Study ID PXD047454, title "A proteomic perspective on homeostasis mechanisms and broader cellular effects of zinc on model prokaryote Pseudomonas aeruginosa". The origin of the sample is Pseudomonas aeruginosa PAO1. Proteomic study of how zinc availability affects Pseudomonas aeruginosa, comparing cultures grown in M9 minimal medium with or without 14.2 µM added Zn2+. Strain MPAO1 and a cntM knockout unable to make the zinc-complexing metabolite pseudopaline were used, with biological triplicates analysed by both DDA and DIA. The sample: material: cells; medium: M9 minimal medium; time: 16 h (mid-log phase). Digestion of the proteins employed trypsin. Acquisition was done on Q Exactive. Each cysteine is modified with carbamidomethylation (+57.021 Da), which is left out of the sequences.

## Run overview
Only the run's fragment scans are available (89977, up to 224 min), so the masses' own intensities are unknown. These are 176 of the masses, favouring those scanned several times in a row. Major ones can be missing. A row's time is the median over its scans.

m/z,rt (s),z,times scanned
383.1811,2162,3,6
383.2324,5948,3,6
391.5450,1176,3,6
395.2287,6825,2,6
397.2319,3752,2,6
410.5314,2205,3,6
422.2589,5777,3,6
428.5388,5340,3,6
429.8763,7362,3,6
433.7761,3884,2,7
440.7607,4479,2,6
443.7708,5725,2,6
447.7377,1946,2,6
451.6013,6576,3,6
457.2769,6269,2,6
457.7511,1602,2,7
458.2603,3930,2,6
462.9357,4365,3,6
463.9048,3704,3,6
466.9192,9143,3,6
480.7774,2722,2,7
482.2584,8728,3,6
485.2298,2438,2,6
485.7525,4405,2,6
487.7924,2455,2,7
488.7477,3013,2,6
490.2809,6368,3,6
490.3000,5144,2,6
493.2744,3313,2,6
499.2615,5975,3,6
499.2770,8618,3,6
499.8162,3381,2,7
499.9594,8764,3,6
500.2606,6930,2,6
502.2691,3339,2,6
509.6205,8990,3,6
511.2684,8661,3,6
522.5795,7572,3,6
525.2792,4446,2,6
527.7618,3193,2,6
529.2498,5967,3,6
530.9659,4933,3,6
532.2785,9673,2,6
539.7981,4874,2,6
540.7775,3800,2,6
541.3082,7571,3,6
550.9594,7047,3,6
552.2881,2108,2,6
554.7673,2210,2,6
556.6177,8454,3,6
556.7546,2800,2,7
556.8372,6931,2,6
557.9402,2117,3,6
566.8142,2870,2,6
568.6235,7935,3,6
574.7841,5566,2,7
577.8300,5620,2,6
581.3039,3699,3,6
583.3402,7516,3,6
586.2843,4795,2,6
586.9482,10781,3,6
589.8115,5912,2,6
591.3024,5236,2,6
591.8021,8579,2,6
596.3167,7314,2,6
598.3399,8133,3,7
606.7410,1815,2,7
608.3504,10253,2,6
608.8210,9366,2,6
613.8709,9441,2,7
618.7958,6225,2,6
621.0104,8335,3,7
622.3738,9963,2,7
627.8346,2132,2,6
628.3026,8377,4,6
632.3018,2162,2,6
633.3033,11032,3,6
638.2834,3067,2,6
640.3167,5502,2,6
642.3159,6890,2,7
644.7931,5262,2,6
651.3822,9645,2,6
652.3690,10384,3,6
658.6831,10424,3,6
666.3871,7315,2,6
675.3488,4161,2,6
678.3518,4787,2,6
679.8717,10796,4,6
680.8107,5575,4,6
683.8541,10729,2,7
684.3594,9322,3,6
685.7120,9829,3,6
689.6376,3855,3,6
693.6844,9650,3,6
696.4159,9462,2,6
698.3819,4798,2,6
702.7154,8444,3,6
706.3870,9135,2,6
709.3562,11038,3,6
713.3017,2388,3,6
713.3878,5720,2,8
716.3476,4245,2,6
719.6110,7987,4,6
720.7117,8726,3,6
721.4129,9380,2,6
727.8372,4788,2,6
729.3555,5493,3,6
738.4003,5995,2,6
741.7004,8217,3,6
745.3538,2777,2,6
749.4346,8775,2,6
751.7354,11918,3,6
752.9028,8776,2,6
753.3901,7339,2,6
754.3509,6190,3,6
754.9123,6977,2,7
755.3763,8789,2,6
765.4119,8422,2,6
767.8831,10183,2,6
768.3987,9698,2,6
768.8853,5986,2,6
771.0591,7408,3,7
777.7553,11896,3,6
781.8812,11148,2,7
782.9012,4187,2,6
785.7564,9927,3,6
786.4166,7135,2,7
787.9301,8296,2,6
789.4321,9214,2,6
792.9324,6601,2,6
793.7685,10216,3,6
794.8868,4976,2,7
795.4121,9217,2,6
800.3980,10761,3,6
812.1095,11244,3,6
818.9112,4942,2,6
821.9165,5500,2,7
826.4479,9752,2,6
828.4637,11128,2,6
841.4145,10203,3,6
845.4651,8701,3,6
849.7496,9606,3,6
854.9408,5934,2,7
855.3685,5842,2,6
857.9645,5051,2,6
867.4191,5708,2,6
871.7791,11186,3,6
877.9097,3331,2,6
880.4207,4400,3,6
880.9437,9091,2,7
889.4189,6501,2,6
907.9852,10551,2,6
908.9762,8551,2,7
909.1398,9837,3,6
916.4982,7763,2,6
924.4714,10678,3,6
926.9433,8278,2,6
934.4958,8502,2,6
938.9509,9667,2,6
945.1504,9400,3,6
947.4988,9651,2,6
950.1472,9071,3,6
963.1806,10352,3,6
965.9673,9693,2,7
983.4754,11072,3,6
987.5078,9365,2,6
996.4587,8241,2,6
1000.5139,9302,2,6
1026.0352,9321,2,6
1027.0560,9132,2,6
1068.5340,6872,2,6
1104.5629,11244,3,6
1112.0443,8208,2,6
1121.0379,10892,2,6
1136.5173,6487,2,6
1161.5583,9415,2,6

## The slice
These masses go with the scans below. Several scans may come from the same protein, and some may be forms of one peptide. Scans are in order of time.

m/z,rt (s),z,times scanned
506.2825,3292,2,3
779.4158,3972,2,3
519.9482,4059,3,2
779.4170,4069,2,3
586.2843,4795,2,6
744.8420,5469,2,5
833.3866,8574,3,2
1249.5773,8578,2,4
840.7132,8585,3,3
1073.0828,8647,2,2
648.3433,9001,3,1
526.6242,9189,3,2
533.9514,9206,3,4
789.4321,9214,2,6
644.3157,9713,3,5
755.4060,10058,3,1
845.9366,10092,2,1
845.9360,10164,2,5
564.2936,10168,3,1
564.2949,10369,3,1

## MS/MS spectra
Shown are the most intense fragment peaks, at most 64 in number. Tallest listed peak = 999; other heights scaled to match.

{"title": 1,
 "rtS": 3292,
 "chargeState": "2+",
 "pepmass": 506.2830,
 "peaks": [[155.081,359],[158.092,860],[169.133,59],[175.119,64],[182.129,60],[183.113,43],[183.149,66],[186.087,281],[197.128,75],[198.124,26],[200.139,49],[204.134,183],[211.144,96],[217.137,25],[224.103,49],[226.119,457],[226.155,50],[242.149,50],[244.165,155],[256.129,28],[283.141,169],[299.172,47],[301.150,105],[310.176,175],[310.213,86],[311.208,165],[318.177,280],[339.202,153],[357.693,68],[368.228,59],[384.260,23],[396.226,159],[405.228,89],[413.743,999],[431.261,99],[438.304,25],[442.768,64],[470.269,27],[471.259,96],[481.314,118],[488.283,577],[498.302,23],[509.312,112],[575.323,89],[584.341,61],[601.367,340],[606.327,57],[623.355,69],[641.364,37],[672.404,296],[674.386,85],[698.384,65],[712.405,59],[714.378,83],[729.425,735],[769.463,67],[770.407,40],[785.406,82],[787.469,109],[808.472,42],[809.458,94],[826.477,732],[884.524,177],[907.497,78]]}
Assigned peaks:
y2 +GK: 204.134
y3 +N: 318.177
y4 +L: 431.261
y5 +G: 488.283
y6 +L: 601.367
y7 +A: 672.404
y8 +G: 729.425
y9 +P: 826.477
y9(2+): 413.743
b2 +NA: 186.087
b3 +P: 283.141
y3-17: 301.150
y5-17: 471.259
y6-17: 584.341
y8-17: 712.405
y9-17: 809.458
y9-17(2+): 405.228
a2: 158.092
internal-PG: 155.081
internal-APG: 226.119
internal-GAL: 242.149
internal-GALG: 299.172
internal-PGAL: 339.202
internal-PGALG: 396.226
Likeliest peptide: NAPGALGLNGK, probability 99%
Source protein: Probable outer membrane protein (PA1288, Q9I456)
Likely co-fragmented peptide: KPLVVMTPK [z=2] - b2 226.155, y2 244.165, b4 438.304, y5 575.323, y6 674.386, b7 769.463, y7 787.469, y8 884.524

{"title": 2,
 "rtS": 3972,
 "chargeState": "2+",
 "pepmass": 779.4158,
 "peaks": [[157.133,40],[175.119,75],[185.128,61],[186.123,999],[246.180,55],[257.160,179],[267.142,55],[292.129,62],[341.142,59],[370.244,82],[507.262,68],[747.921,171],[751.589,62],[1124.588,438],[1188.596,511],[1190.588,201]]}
Assigned peaks:
y2 +VK: 246.180
y4 +NM(+15.99): 507.262
y10: 1188.596
b2 +IA: 185.128
b4 +GK: 370.244
y10-64: 1124.588
a2: 157.133
internal-AGK: 257.160
internal-PEN: 341.142
Likeliest peptide: IAGKPENIVENM(+15.99)VK, probability 90%
Source protein: Elongation factor Ts (tsf, O82851)

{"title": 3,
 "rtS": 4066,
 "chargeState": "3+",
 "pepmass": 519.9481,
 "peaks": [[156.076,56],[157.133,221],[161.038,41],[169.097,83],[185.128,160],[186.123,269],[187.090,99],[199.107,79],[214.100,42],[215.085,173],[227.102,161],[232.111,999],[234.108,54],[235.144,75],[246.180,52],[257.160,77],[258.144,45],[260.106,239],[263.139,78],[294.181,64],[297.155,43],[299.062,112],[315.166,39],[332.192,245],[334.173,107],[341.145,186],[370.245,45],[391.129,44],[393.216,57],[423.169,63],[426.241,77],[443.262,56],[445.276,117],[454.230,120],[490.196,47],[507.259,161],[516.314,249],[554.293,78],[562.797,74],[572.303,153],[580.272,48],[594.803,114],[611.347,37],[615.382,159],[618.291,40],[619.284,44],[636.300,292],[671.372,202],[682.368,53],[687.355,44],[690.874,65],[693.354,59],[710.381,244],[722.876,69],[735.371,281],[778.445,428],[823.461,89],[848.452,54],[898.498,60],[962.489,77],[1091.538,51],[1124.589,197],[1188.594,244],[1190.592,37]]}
The same neutral mass as scan 2, at another charge, but 2 min later. Recurring here: that scan's b2, b4, y2, y4 and y10.
Assigned peaks:
y2 +VK: 246.180
y3 +M(+15.99): 393.216
y4 +N: 507.259
y5 +E: 636.300
y6 +V: 735.371
y7 +I: 848.452
y8 +N: 962.489
y9 +E: 1091.538
y10 +P: 1188.594
y10(2+): 594.803
y12(2+) +GK: 687.355
y13(2+) +A: 722.876
b2 +IA: 185.128
b4 +GK: 370.245
b7 +PEN: 710.381
b8 +I: 823.461
y4-64: 443.262
y5-64: 572.303
y5-18: 618.291
y6-64: 671.372
y8-64: 898.498
y10-64: 1124.589
y10-64(2+): 562.797
y13-64(2+): 690.874
b7-17: 693.354
a2: 157.133
internal-AGK: 257.160
internal-PEN: 341.145
internal-ENM(+15.99): 391.129
internal-PENI: 454.230
internal-VENM(+15.99): 490.196
Likeliest peptide: IAGKPENIVENM(+15.99)VK, probability 99%
Source protein: Elongation factor Ts (tsf, O82851)
Likely co-fragmented peptide: CVYVAIGQK [z=2] - b2 260.106, y3 332.192, b3 423.169, y4 445.276, y5 516.314, y6 615.382, y7 778.445

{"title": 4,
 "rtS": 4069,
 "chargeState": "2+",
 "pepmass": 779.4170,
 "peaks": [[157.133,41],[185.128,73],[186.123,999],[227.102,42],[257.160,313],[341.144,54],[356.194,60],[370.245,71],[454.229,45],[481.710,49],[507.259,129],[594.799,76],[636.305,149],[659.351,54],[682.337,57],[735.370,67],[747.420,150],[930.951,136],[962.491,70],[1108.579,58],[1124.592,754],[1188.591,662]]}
The same precursor as scan 2, but 2 min later. The peaks in common include scan 2's b2, b4, y4 and y10.
Assigned peaks:
y4: 507.259
y5 +E: 636.305
y6 +V: 735.370
y8 +NI: 962.491
y10 +PE: 1188.591
y10(2+): 594.799
b2 +IA: 185.128
b4 +GK: 370.245
y10-64: 1124.592
a2: 157.133
precursor-64(2+): 747.420
internal-AGK: 257.160
internal-PEN: 341.144
internal-PENI: 454.229
internal-PENIVE: 682.337
Likeliest peptide: IAGKPENIVENM(+15.99)VK, probability 90%
Source protein: Elongation factor Ts (tsf, O82851)

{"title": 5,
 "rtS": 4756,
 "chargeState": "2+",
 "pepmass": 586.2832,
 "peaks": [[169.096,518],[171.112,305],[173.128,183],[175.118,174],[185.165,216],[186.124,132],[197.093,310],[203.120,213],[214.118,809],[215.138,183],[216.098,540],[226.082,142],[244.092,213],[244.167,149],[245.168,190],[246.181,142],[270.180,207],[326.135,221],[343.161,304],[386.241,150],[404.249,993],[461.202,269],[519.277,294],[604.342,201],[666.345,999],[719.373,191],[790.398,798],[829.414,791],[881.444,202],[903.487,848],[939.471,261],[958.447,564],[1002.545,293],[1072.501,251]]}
Assigned peaks:
y2 +VK: 246.181
y4 +GT: 404.249
y5 +D: 519.277
y6 +F: 666.345
y7 +Y: 829.414
y8 +E: 958.447
y9 +N: 1072.501
b2 +VN: 214.118
b3 +E: 343.161
y4-18: 386.241
b2-17: 197.093
b3-17: 326.135
a2: 186.124
internal-NE-28: 216.098
internal-NE-18: 226.082
internal-NE: 244.092
Likeliest peptide: VNEYFDGTVK, probability 99%
Source protein: Pyrimidine/purine nucleoside phosphorylase (ppnP, Q9I3E3)

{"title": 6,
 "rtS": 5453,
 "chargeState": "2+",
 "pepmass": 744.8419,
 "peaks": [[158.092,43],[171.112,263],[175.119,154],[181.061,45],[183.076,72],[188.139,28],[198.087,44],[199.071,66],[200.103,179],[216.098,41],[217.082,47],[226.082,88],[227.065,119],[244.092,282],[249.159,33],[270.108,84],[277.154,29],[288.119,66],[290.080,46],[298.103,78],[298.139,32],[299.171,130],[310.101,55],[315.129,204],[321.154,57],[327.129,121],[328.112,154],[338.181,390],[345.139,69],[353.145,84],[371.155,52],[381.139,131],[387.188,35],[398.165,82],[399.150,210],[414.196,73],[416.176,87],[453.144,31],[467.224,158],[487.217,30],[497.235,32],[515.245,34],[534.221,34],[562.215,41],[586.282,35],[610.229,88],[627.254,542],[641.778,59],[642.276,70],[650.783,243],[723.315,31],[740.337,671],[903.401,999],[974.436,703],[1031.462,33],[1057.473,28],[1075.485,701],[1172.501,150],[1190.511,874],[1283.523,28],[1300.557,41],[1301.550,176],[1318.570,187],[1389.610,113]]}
Assigned peaks:
y1 +R: 175.119
y2 +Y: 338.181
y3 +E: 467.224
y4 +C: 627.254
y5 +L: 740.337
y6 +Y: 903.401
y7 +A: 974.436
y8 +T: 1075.485
y9 +D: 1190.511
y10 +Q: 1318.570
y11 +A: 1389.610
b2 +VA: 171.112
b3 +Q: 299.171
b4 +D: 414.196
b5 +T: 515.245
b6 +A: 586.282
y1-17: 158.092
y2-17: 321.154
y4-17: 610.229
y5-17: 723.315
y8-18: 1057.473
y9-18: 1172.501
y10-18: 1300.557
y10-17: 1301.550
y10-18(2+): 650.783
b5-18: 497.235
internal-DT-18: 199.071
internal-AQ: 200.103
internal-QD-28: 216.098
internal-DT: 217.082
internal-QD: 244.092
internal-YL-28: 249.159
internal-DTA-18: 270.108
internal-YL: 277.154
internal-DTA: 288.119
internal-CE: 290.080
internal-AQD: 315.129
internal-QDT-18: 327.129
internal-QDT: 345.139
internal-AQDT: 416.176
internal-CEY: 453.144
Likeliest peptide: VAQDTAYLCEYR, probability 99%
Source protein: Pyrimidine/purine nucleoside phosphorylase (ppnP, Q9I3E3)

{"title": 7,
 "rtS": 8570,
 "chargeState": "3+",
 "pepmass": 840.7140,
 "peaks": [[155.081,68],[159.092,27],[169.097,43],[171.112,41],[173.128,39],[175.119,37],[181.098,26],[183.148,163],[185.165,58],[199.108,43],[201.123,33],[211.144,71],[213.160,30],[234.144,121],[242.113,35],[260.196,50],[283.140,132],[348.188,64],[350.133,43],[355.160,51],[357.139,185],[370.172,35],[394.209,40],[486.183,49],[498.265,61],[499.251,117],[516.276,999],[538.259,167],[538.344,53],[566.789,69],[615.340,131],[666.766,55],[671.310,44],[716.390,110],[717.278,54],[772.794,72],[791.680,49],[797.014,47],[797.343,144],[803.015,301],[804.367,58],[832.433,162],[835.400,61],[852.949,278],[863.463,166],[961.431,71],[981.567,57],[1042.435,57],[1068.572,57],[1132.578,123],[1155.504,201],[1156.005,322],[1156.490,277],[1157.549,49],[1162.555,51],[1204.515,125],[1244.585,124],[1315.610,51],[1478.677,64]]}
Assigned peaks: no ion series assigned
Likeliest peptide: none found

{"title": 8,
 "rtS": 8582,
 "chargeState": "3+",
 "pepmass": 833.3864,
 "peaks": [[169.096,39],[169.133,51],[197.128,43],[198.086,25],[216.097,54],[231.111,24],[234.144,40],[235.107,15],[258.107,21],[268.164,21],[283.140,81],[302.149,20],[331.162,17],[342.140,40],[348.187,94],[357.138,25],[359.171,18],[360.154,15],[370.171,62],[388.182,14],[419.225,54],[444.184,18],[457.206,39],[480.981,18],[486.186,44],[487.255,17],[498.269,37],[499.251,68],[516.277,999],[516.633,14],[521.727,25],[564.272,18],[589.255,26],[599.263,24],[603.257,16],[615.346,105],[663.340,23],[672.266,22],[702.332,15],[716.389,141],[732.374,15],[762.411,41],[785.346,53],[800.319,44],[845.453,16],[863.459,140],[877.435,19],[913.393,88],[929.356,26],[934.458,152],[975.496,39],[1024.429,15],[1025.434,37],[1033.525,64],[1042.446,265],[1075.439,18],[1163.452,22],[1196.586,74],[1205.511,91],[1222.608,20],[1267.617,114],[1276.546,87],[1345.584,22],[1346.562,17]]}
Assigned peaks:
y2 +SK: 234.144
y3 +N: 348.187
y4 +A: 419.225
y5 +P: 516.277
y6 +V: 615.346
y7 +T: 716.389
y8 +F: 863.459
y12: 1222.608
b3 +LPG: 268.164
b6 +SDE: 599.263
b7 +W: 785.346
b8 +Q: 913.393
b9 +E: 1042.446
b10 +Y: 1205.511
b11 +A: 1276.546
y3-17: 331.162
y5-18: 498.269
y5-17: 499.251
y8-18: 845.453
y9-18(2+): 487.255
b9-18: 1024.429
b12-17: 1346.562
internal-PA: 169.096
internal-VP-28: 169.133
internal-VP: 197.128
internal-SQ-18: 198.086
internal-SQ: 216.097
internal-YA: 235.107
internal-QE: 258.107
internal-PAN: 283.140
internal-PGSD: 357.138
internal-PANS: 370.171
internal-EWQ: 444.184
internal-PGSDEW: 672.266
Likeliest peptide: LPGSDEWQEYASGSQFTVPANSK, probability 99%
Source protein: Pyrimidine/purine nucleoside phosphorylase (ppnP, Q9I3E3)

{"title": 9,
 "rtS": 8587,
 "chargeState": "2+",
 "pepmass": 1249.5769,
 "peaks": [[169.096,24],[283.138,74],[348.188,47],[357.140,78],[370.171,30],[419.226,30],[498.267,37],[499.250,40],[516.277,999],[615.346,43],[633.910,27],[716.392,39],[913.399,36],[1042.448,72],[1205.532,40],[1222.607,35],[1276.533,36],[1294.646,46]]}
Same neutral mass as scan 8, at another charge and at about the same time. Shared peaks include scan 8's b8, b9, y3, y4, y5, y6, y7 and y12.
Assigned peaks:
y3 +NSK: 348.188
y4 +A: 419.226
y5 +P: 516.277
y6 +V: 615.346
y7 +T: 716.392
y12: 1222.607
b8: 913.399
b9 +E: 1042.448
y5-18: 498.267
y5-17: 499.250
internal-PA: 169.096
internal-PAN: 283.138
internal-PGSD: 357.140
internal-PANS: 370.171
Likeliest peptide: LPGSDEWQEYASGSQFTVPANSK, probability 90%
Source protein: Pyrimidine/purine nucleoside phosphorylase (ppnP, Q9I3E3)

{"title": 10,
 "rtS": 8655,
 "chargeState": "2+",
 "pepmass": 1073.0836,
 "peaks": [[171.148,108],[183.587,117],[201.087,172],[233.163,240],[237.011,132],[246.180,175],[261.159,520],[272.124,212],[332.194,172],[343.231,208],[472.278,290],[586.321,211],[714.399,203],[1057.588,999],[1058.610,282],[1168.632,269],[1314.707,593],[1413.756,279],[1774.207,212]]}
Assigned peaks:
y2 +VK: 246.180
y4 +PE: 472.278
y5 +N: 586.321
y9: 1057.588
y11 +EQ: 1314.707
y12 +V: 1413.756
b2 +FL: 261.159
b3 +A: 332.194
y10-17: 1168.632
a2: 233.163
internal-AE: 201.087
internal-AEA: 272.124
Likeliest peptide: FLAEASLVEQPFVKNPEVK, probability 90%
Source protein: Elongation factor Ts (tsf, O82851)

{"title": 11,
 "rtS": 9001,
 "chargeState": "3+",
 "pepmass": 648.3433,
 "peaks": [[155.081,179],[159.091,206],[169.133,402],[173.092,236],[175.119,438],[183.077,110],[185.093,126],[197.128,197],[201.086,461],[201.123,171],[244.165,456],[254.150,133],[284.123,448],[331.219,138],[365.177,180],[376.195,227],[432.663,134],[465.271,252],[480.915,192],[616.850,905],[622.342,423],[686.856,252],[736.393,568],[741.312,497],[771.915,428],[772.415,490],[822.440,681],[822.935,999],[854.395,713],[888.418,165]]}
Assigned peaks:
y1 +R: 175.119
y2 +R: 331.219
y11(2+): 622.342
y12(2+) +E: 686.856
y13(2+) +V: 736.393
y14(2+) +A: 771.915
y15(2+) +T: 822.440
b2 +EA: 201.086
b2-18: 183.077
a2: 173.092
y14(2+) 13C: 772.415
y15(2+) 13C: 822.935
Likeliest peptide: EAVTAVESLDQVLAADRR, probability 90%
Source protein: 1-deoxy-D-xylulose 5-phosphate reductoisomerase (dxr, Q9KGU6)

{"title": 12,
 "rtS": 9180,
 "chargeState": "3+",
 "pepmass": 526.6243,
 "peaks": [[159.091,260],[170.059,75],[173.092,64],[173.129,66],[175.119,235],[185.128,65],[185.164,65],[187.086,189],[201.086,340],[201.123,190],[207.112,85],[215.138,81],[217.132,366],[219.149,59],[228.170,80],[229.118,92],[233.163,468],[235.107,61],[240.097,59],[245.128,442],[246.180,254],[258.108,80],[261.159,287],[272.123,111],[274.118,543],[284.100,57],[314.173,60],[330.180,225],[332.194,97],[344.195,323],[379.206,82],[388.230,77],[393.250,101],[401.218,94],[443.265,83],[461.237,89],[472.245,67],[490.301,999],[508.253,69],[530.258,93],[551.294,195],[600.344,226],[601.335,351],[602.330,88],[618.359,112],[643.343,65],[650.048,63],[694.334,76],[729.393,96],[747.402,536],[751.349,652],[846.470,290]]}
Compared with scan 10, this peptide measures about 567.30 Da lighter. Shared peaks include that scan's b2, b3 and y2. Shifted by that mass: scan 10's y11 to 747.402 (y6 here), y12 to 846.470 (y7 here).
Assigned peaks:
y2 +VK: 246.180
y3 +F: 393.250
y4 +P: 490.301
y5 +Q: 618.359
y6 +E: 747.402
y7 +V: 846.470
b2 +FL: 261.159
b3 +A: 332.194
b4 +E: 461.237
y2-18: 228.170
y5-17: 601.335
y6-18: 729.393
a2: 233.163
internal-AEA: 272.123
internal-LAE: 314.173
internal-PFV: 344.195
Likeliest peptide: FLAEASLVEQPFVK, probability 99%
Source protein: Elongation factor Ts (tsf, O82851)

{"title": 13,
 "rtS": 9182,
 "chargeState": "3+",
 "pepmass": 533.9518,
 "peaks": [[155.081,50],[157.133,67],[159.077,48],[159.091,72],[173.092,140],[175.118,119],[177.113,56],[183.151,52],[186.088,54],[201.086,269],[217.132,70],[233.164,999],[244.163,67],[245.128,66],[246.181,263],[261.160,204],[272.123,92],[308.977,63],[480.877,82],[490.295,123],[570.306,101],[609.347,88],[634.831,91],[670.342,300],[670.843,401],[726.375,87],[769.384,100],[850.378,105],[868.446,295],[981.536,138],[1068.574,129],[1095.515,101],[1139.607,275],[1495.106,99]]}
Against scan 12, the neutral mass is about 21.98 Da heavier. The peaks in common include that scan's b2 and y2. Shifted by that mass: that scan's y6 to 769.384, y7 to 868.446.
Assigned peaks:
y2 +VK: 246.181
y6: 769.384
y7 +V: 868.446
y8 +L: 981.536
y9 +S: 1068.574
y10 +A: 1139.607
y10(2+): 570.306
y11(2+) +E: 634.831
y12(2+) +A: 670.342
b2 +FL: 261.160
a2: 233.164
internal-AS: 159.077
internal-AE-28: 173.092
internal-AE: 201.086
internal-PF-28: 217.132
internal-PF: 245.128
internal-AEA: 272.123
y12(2+) 13C: 670.843
Likeliest peptide: FLAEASLVEQPFVK plus a sodium ion in place of a proton (+21.982 Da), site not determined, probability 90%
Source protein: Elongation factor Ts (tsf, O82851)

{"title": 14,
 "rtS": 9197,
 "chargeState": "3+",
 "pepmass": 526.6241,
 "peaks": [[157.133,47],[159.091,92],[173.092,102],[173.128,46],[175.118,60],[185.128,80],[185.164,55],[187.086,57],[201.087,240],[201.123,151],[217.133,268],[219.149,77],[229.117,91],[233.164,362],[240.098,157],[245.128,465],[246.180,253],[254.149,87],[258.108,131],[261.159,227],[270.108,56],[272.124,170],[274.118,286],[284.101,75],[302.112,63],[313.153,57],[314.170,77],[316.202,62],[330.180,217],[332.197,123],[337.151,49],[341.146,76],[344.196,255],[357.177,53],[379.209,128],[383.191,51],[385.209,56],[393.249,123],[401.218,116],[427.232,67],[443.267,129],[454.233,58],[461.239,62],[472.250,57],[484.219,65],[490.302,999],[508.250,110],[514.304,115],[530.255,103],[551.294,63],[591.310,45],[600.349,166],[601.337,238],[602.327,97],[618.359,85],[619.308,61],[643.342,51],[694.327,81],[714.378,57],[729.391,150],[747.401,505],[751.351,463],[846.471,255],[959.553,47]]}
The same precursor as scan 12 and at about the same time. Recurring here: that scan's b3, b4, y2, y3, y4, y5, y6 and y7.
Assigned peaks:
y2 +VK: 246.180
y3 +F: 393.249
y4 +P: 490.302
y5 +Q: 618.359
y6 +E: 747.401
y7 +V: 846.471
y8 +L: 959.553
b2 +FL: 261.159
b3 +A: 332.197
b4 +E: 461.239
b6 +AS: 619.308
y5-17: 601.337
y6-18: 729.391
b7-18: 714.378
a2: 233.164
a6: 591.310
internal-AEA: 272.124
internal-LAE: 314.170
internal-PFV: 344.196
internal-VEQ: 357.177
internal-LAEA: 385.209
Likeliest peptide: FLAEASLVEQPFVK, probability 99%
Source protein: Elongation factor Ts (tsf, O82851)
Likely co-fragmented peptide: DWGWEGFR [z=2] - y1 175.118, b2 302.112, y3 379.209, y4 508.250, y5 694.327, y6 751.351

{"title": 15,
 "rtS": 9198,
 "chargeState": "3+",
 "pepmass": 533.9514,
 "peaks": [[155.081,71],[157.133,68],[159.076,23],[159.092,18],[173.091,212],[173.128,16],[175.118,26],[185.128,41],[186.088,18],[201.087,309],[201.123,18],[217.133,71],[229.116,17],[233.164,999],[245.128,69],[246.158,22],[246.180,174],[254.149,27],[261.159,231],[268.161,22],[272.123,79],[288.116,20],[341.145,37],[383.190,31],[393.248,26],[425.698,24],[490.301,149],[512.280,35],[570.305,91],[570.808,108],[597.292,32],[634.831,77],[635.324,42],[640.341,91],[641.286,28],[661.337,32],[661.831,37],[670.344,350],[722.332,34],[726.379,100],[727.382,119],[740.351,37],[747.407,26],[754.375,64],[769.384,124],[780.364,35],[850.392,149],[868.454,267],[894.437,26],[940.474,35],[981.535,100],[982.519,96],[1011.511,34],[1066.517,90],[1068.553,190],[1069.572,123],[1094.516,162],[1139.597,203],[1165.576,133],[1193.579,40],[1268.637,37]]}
Same precursor as scan 13 and at about the same time. The peaks in common include scan 13's y2, y6, y7, y8, y10, y10(2+), y11(2+) and y12(2+).
Assigned peaks:
y2 +VK: 246.180
y3 +F: 393.248
y4 +P: 490.301
y6 +E(+21.98)Q: 769.384
y7 +V: 868.454
y8 +L: 981.535
y10 +AS: 1139.597
y10(2+): 570.305
y11 +E: 1268.637
y11(2+): 634.831
y12(2+) +A: 670.344
b2 +FL: 261.159
y12-18(2+): 661.337
y12-17(2+): 661.831
a2: 233.164
internal-LA-28: 157.133
internal-AS: 159.076
internal-AE-28: 173.091
internal-SL-28: 173.128
internal-LA: 185.128
internal-AE: 201.087
internal-SL: 201.123
internal-PF-28: 217.133
internal-PF: 245.128
internal-AEA: 272.123
internal-EAS: 288.116
y10(2+) 13C: 570.808
Likeliest peptide: FLAEASLVEQPFVK and a sodium ion in place of a proton (+21.982 Da), position not fixed by the fragments, probability 90%
Source protein: Elongation factor Ts (tsf, O82851)

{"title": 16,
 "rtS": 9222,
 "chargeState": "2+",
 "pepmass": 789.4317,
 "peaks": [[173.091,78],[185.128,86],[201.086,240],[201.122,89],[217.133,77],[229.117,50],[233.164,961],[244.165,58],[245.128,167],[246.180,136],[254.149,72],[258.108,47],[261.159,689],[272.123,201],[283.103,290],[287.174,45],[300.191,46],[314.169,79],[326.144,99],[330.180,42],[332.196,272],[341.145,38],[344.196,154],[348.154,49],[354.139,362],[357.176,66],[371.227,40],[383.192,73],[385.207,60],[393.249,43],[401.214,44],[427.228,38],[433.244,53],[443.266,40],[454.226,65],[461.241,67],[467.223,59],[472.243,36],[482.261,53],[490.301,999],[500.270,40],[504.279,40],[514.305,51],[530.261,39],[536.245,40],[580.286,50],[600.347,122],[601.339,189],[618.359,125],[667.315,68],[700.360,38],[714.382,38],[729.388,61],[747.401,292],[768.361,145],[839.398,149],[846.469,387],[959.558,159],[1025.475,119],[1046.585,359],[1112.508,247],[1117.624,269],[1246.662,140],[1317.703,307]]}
The same neutral mass as scan 14, at another charge and at about the same time. Recurring here: scan 14's b4, y2, y3, y4, y5, y6, y7 and y8.
Assigned peaks:
y2 +VK: 246.180
y3 +F: 393.249
y4 +P: 490.301
y5 +Q: 618.359
y6 +E: 747.401
y7 +V: 846.469
y8 +L: 959.558
y9 +S: 1046.585
y10 +A: 1117.624
y11 +E: 1246.662
y12 +A: 1317.703
b2 +FL: 261.159
b3 +A: 332.196
b4 +E: 461.241
y6-18: 729.388
b7-18: 714.382
a2: 233.164
a4: 433.244
internal-AE-28: 173.091
internal-LA: 185.128
internal-AE: 201.086
internal-SL: 201.122
internal-PF-28: 217.133
internal-VE: 229.117
internal-PF: 245.128
internal-EQ: 258.108
internal-AEA: 272.123
internal-SLV: 300.191
internal-LAE: 314.169
internal-PFV: 344.196
internal-VEQ: 357.176
internal-ASLV: 371.227
internal-LAEA: 385.207
internal-VEQP: 454.226
Likeliest peptide: FLAEASLVEQPFVK, probability 99%
Source protein: Elongation factor Ts (tsf, O82851)

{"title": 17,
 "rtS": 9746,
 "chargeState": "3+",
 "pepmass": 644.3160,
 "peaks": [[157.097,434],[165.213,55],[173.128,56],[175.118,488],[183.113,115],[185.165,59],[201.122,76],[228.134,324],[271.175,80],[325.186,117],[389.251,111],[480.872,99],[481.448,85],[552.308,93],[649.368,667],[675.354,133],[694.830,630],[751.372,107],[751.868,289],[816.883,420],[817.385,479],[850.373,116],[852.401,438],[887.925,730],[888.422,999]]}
Assigned peaks: no ion series assigned
Likeliest peptide: none found

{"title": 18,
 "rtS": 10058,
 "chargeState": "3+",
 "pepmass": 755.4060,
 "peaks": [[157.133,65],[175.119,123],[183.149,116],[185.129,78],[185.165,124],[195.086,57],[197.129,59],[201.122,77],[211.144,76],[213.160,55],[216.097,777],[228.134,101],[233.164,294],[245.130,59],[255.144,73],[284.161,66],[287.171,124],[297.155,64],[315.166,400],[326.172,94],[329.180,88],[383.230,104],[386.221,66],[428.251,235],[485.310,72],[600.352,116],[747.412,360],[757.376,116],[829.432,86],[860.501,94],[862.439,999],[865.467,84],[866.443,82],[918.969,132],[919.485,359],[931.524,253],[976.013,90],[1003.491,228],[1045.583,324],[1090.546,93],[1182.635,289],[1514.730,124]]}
Assigned peaks:
y1 +R: 175.119
y5: 600.352
y6 +F: 747.412
y7 +I: 860.501
y8 +A: 931.524
y9 +N: 1045.583
y10 +H: 1182.635
y13(2+) +DSE: 757.376
y15(2+) +PI: 862.439
y16(2+) +L: 918.969
b3 +SGA: 216.097
b4 +V: 315.166
b5 +L: 428.251
y2-17: 255.144
y4-17(2+): 228.134
b4-18: 297.155
a4: 287.171
internal-AI-28: 157.133
internal-LP-28: 183.149
internal-AI: 185.129
internal-VL-28: 185.165
internal-SL: 201.122
internal-LP: 211.144
internal-VL: 213.160
internal-PID: 326.172
internal-QSL: 329.180
Likeliest peptide: SGAVLLPIDSEHNAIFQSLPR, probability 99%
Source protein: 1-deoxy-D-xylulose 5-phosphate reductoisomerase (dxr, Q9KGU6)

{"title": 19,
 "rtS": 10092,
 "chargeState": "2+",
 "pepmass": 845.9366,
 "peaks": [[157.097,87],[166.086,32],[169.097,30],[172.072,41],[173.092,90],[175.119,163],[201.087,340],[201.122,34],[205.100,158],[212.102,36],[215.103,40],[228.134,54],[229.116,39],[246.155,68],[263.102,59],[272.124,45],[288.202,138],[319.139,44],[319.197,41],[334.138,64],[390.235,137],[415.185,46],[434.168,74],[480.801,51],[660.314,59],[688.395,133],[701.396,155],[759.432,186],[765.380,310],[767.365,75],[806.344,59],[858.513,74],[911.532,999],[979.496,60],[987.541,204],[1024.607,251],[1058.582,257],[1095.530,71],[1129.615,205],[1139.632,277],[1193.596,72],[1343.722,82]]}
Assigned peaks:
y3 +ATK: 319.197
y4 +A: 390.235
y7 +AQV: 688.395
y8 +A: 759.432
y9 +V: 858.513
y10 +E: 987.541
y11 +A: 1058.582
y12 +A: 1129.615
b2 +AE: 201.087
b4 +VD: 415.185
a2: 173.092
internal-AAE: 272.124
internal-DFA: 334.138
Likeliest peptide: AEVDFAAEVAAQVAATK, probability 99%
Source protein: Elongation factor Ts (tsf, O82851)
Likely co-fragmented peptide: TMNGFDLPIGVQELR [z=2] - y1 175.119, y2 288.202, y6 701.396, y8 911.532, y9 1024.607, y12 1343.722

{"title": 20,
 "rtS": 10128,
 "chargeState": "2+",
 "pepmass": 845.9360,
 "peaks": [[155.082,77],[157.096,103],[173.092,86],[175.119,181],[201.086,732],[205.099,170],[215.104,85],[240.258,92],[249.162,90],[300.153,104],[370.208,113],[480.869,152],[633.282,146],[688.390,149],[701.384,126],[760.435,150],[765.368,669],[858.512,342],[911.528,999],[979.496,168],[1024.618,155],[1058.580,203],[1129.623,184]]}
The same precursor as scan 19. Recurring here: scan 19's b2, y7, y9, y11 and y12.
Assigned peaks:
y7: 688.390
y9 +VA: 858.512
y11 +AE: 1058.580
y12 +A: 1129.623
b2 +AE: 201.086
b3 +V: 300.153
b6 +DFA: 633.282
a2: 173.092
internal-VAAQ: 370.208
Likeliest peptide: AEVDFAAEVAAQVAATK, probability 90%
Source protein: Elongation factor Ts (tsf, O82851)

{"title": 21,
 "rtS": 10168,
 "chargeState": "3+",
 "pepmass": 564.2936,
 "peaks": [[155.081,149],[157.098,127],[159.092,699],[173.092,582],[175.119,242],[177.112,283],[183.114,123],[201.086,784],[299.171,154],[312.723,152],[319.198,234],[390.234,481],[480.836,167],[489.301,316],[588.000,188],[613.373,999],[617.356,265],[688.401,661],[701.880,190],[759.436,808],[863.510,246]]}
The same neutral mass as scan 19, in a different charge state. Shared peaks include that scan's b2, y3, y4, y7 and y8.
Assigned peaks:
y3 +ATK: 319.198
y4 +A: 390.234
y5 +V: 489.301
y6 +Q: 617.356
y7 +A: 688.401
y8 +A: 759.436
b2 +AE: 201.086
a2: 173.092
internal-AQV: 299.171
Likeliest peptide: AEVDFAAEVAAQVAATK, probability 90%
Source protein: Elongation factor Ts (tsf, O82851)

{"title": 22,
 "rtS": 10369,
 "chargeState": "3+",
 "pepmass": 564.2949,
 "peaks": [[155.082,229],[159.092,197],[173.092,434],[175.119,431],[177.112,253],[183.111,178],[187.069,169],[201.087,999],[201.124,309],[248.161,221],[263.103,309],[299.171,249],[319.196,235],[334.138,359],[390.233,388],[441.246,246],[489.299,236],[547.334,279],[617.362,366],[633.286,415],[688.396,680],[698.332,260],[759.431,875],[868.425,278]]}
The same precursor as scan 21, but 3 min later. The peaks in common include scan 21's b2, y3, y4, y5, y6, y7 and y8.
Assigned peaks:
y2 +TK: 248.161
y3 +A: 319.196
y4 +A: 390.233
y5 +V: 489.299
y6 +Q: 617.362
y7 +A: 688.396
y8 +A: 759.431
b2 +AE: 201.087
b6: 633.286
a2: 173.092
internal-DF: 263.103
internal-AQV: 299.171
internal-DFA: 334.138
Likeliest peptide: AEVDFAAEVAAQVAATK, probability 99%
Source protein: Elongation factor Ts (tsf, O82851)

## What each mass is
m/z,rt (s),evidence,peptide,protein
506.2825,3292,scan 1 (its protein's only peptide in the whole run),NAPGALGLNGK,Probable outer membrane protein (Q9I456) (rests on one peptide)
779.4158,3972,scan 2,IAGKPENIVENM(+15.99)VK,tsf
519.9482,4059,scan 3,IAGKPENIVENM(+15.99)VK,tsf
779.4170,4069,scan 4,IAGKPENIVENM(+15.99)VK,tsf
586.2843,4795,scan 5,VNEYFDGTVK,ppnP
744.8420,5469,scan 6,VAQDTAYLCEYR,ppnP
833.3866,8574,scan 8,LPGSDEWQEYASGSQFTVPANSK,ppnP
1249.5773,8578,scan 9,LPGSDEWQEYASGSQFTVPANSK,ppnP
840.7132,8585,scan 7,no label,-
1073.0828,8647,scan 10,FLAEASLVEQPFVKNPEVK,tsf
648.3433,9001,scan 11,EAVTAVESLDQVLAADRR,dxr
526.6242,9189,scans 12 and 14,FLAEASLVEQPFVK,tsf
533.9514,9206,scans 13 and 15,FLAEASLVEQPFVK + a sodium ion in place of a proton (+21.982 Da) (site open),tsf
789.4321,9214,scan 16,FLAEASLVEQPFVK,tsf
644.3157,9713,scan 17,no label,-
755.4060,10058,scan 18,SGAVLLPIDSEHNAIFQSLPR,dxr
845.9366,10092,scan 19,AEVDFAAEVAAQVAATK,tsf
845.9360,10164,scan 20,AEVDFAAEVAAQVAATK,tsf
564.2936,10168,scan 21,AEVDFAAEVAAQVAATK,tsf
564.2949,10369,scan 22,AEVDFAAEVAAQVAATK,tsf

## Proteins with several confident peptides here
- Scans 2, 3, 4, 10, 12, 13, 14, 15, 16, 19, 20, 21 and 22: 4 peptides of Elongation factor Ts (tsf, O82851). These scans cover residues 208-221, 227-245 and 272-288 of its 289 residues.
- Scans 5, 6, 8 and 9: 3 peptides of Pyrimidine/purine nucleoside phosphorylase (ppnP, Q9I3E3). These scans cover residues 4-13, 55-77 and 82-93 of its 93 residues.
- Scans 11 and 18: 2 peptides of 1-deoxy-D-xylulose 5-phosphate reductoisomerase (dxr, Q9KGU6). These scans cover residues 145-165 and 365-382 of its 396 residues.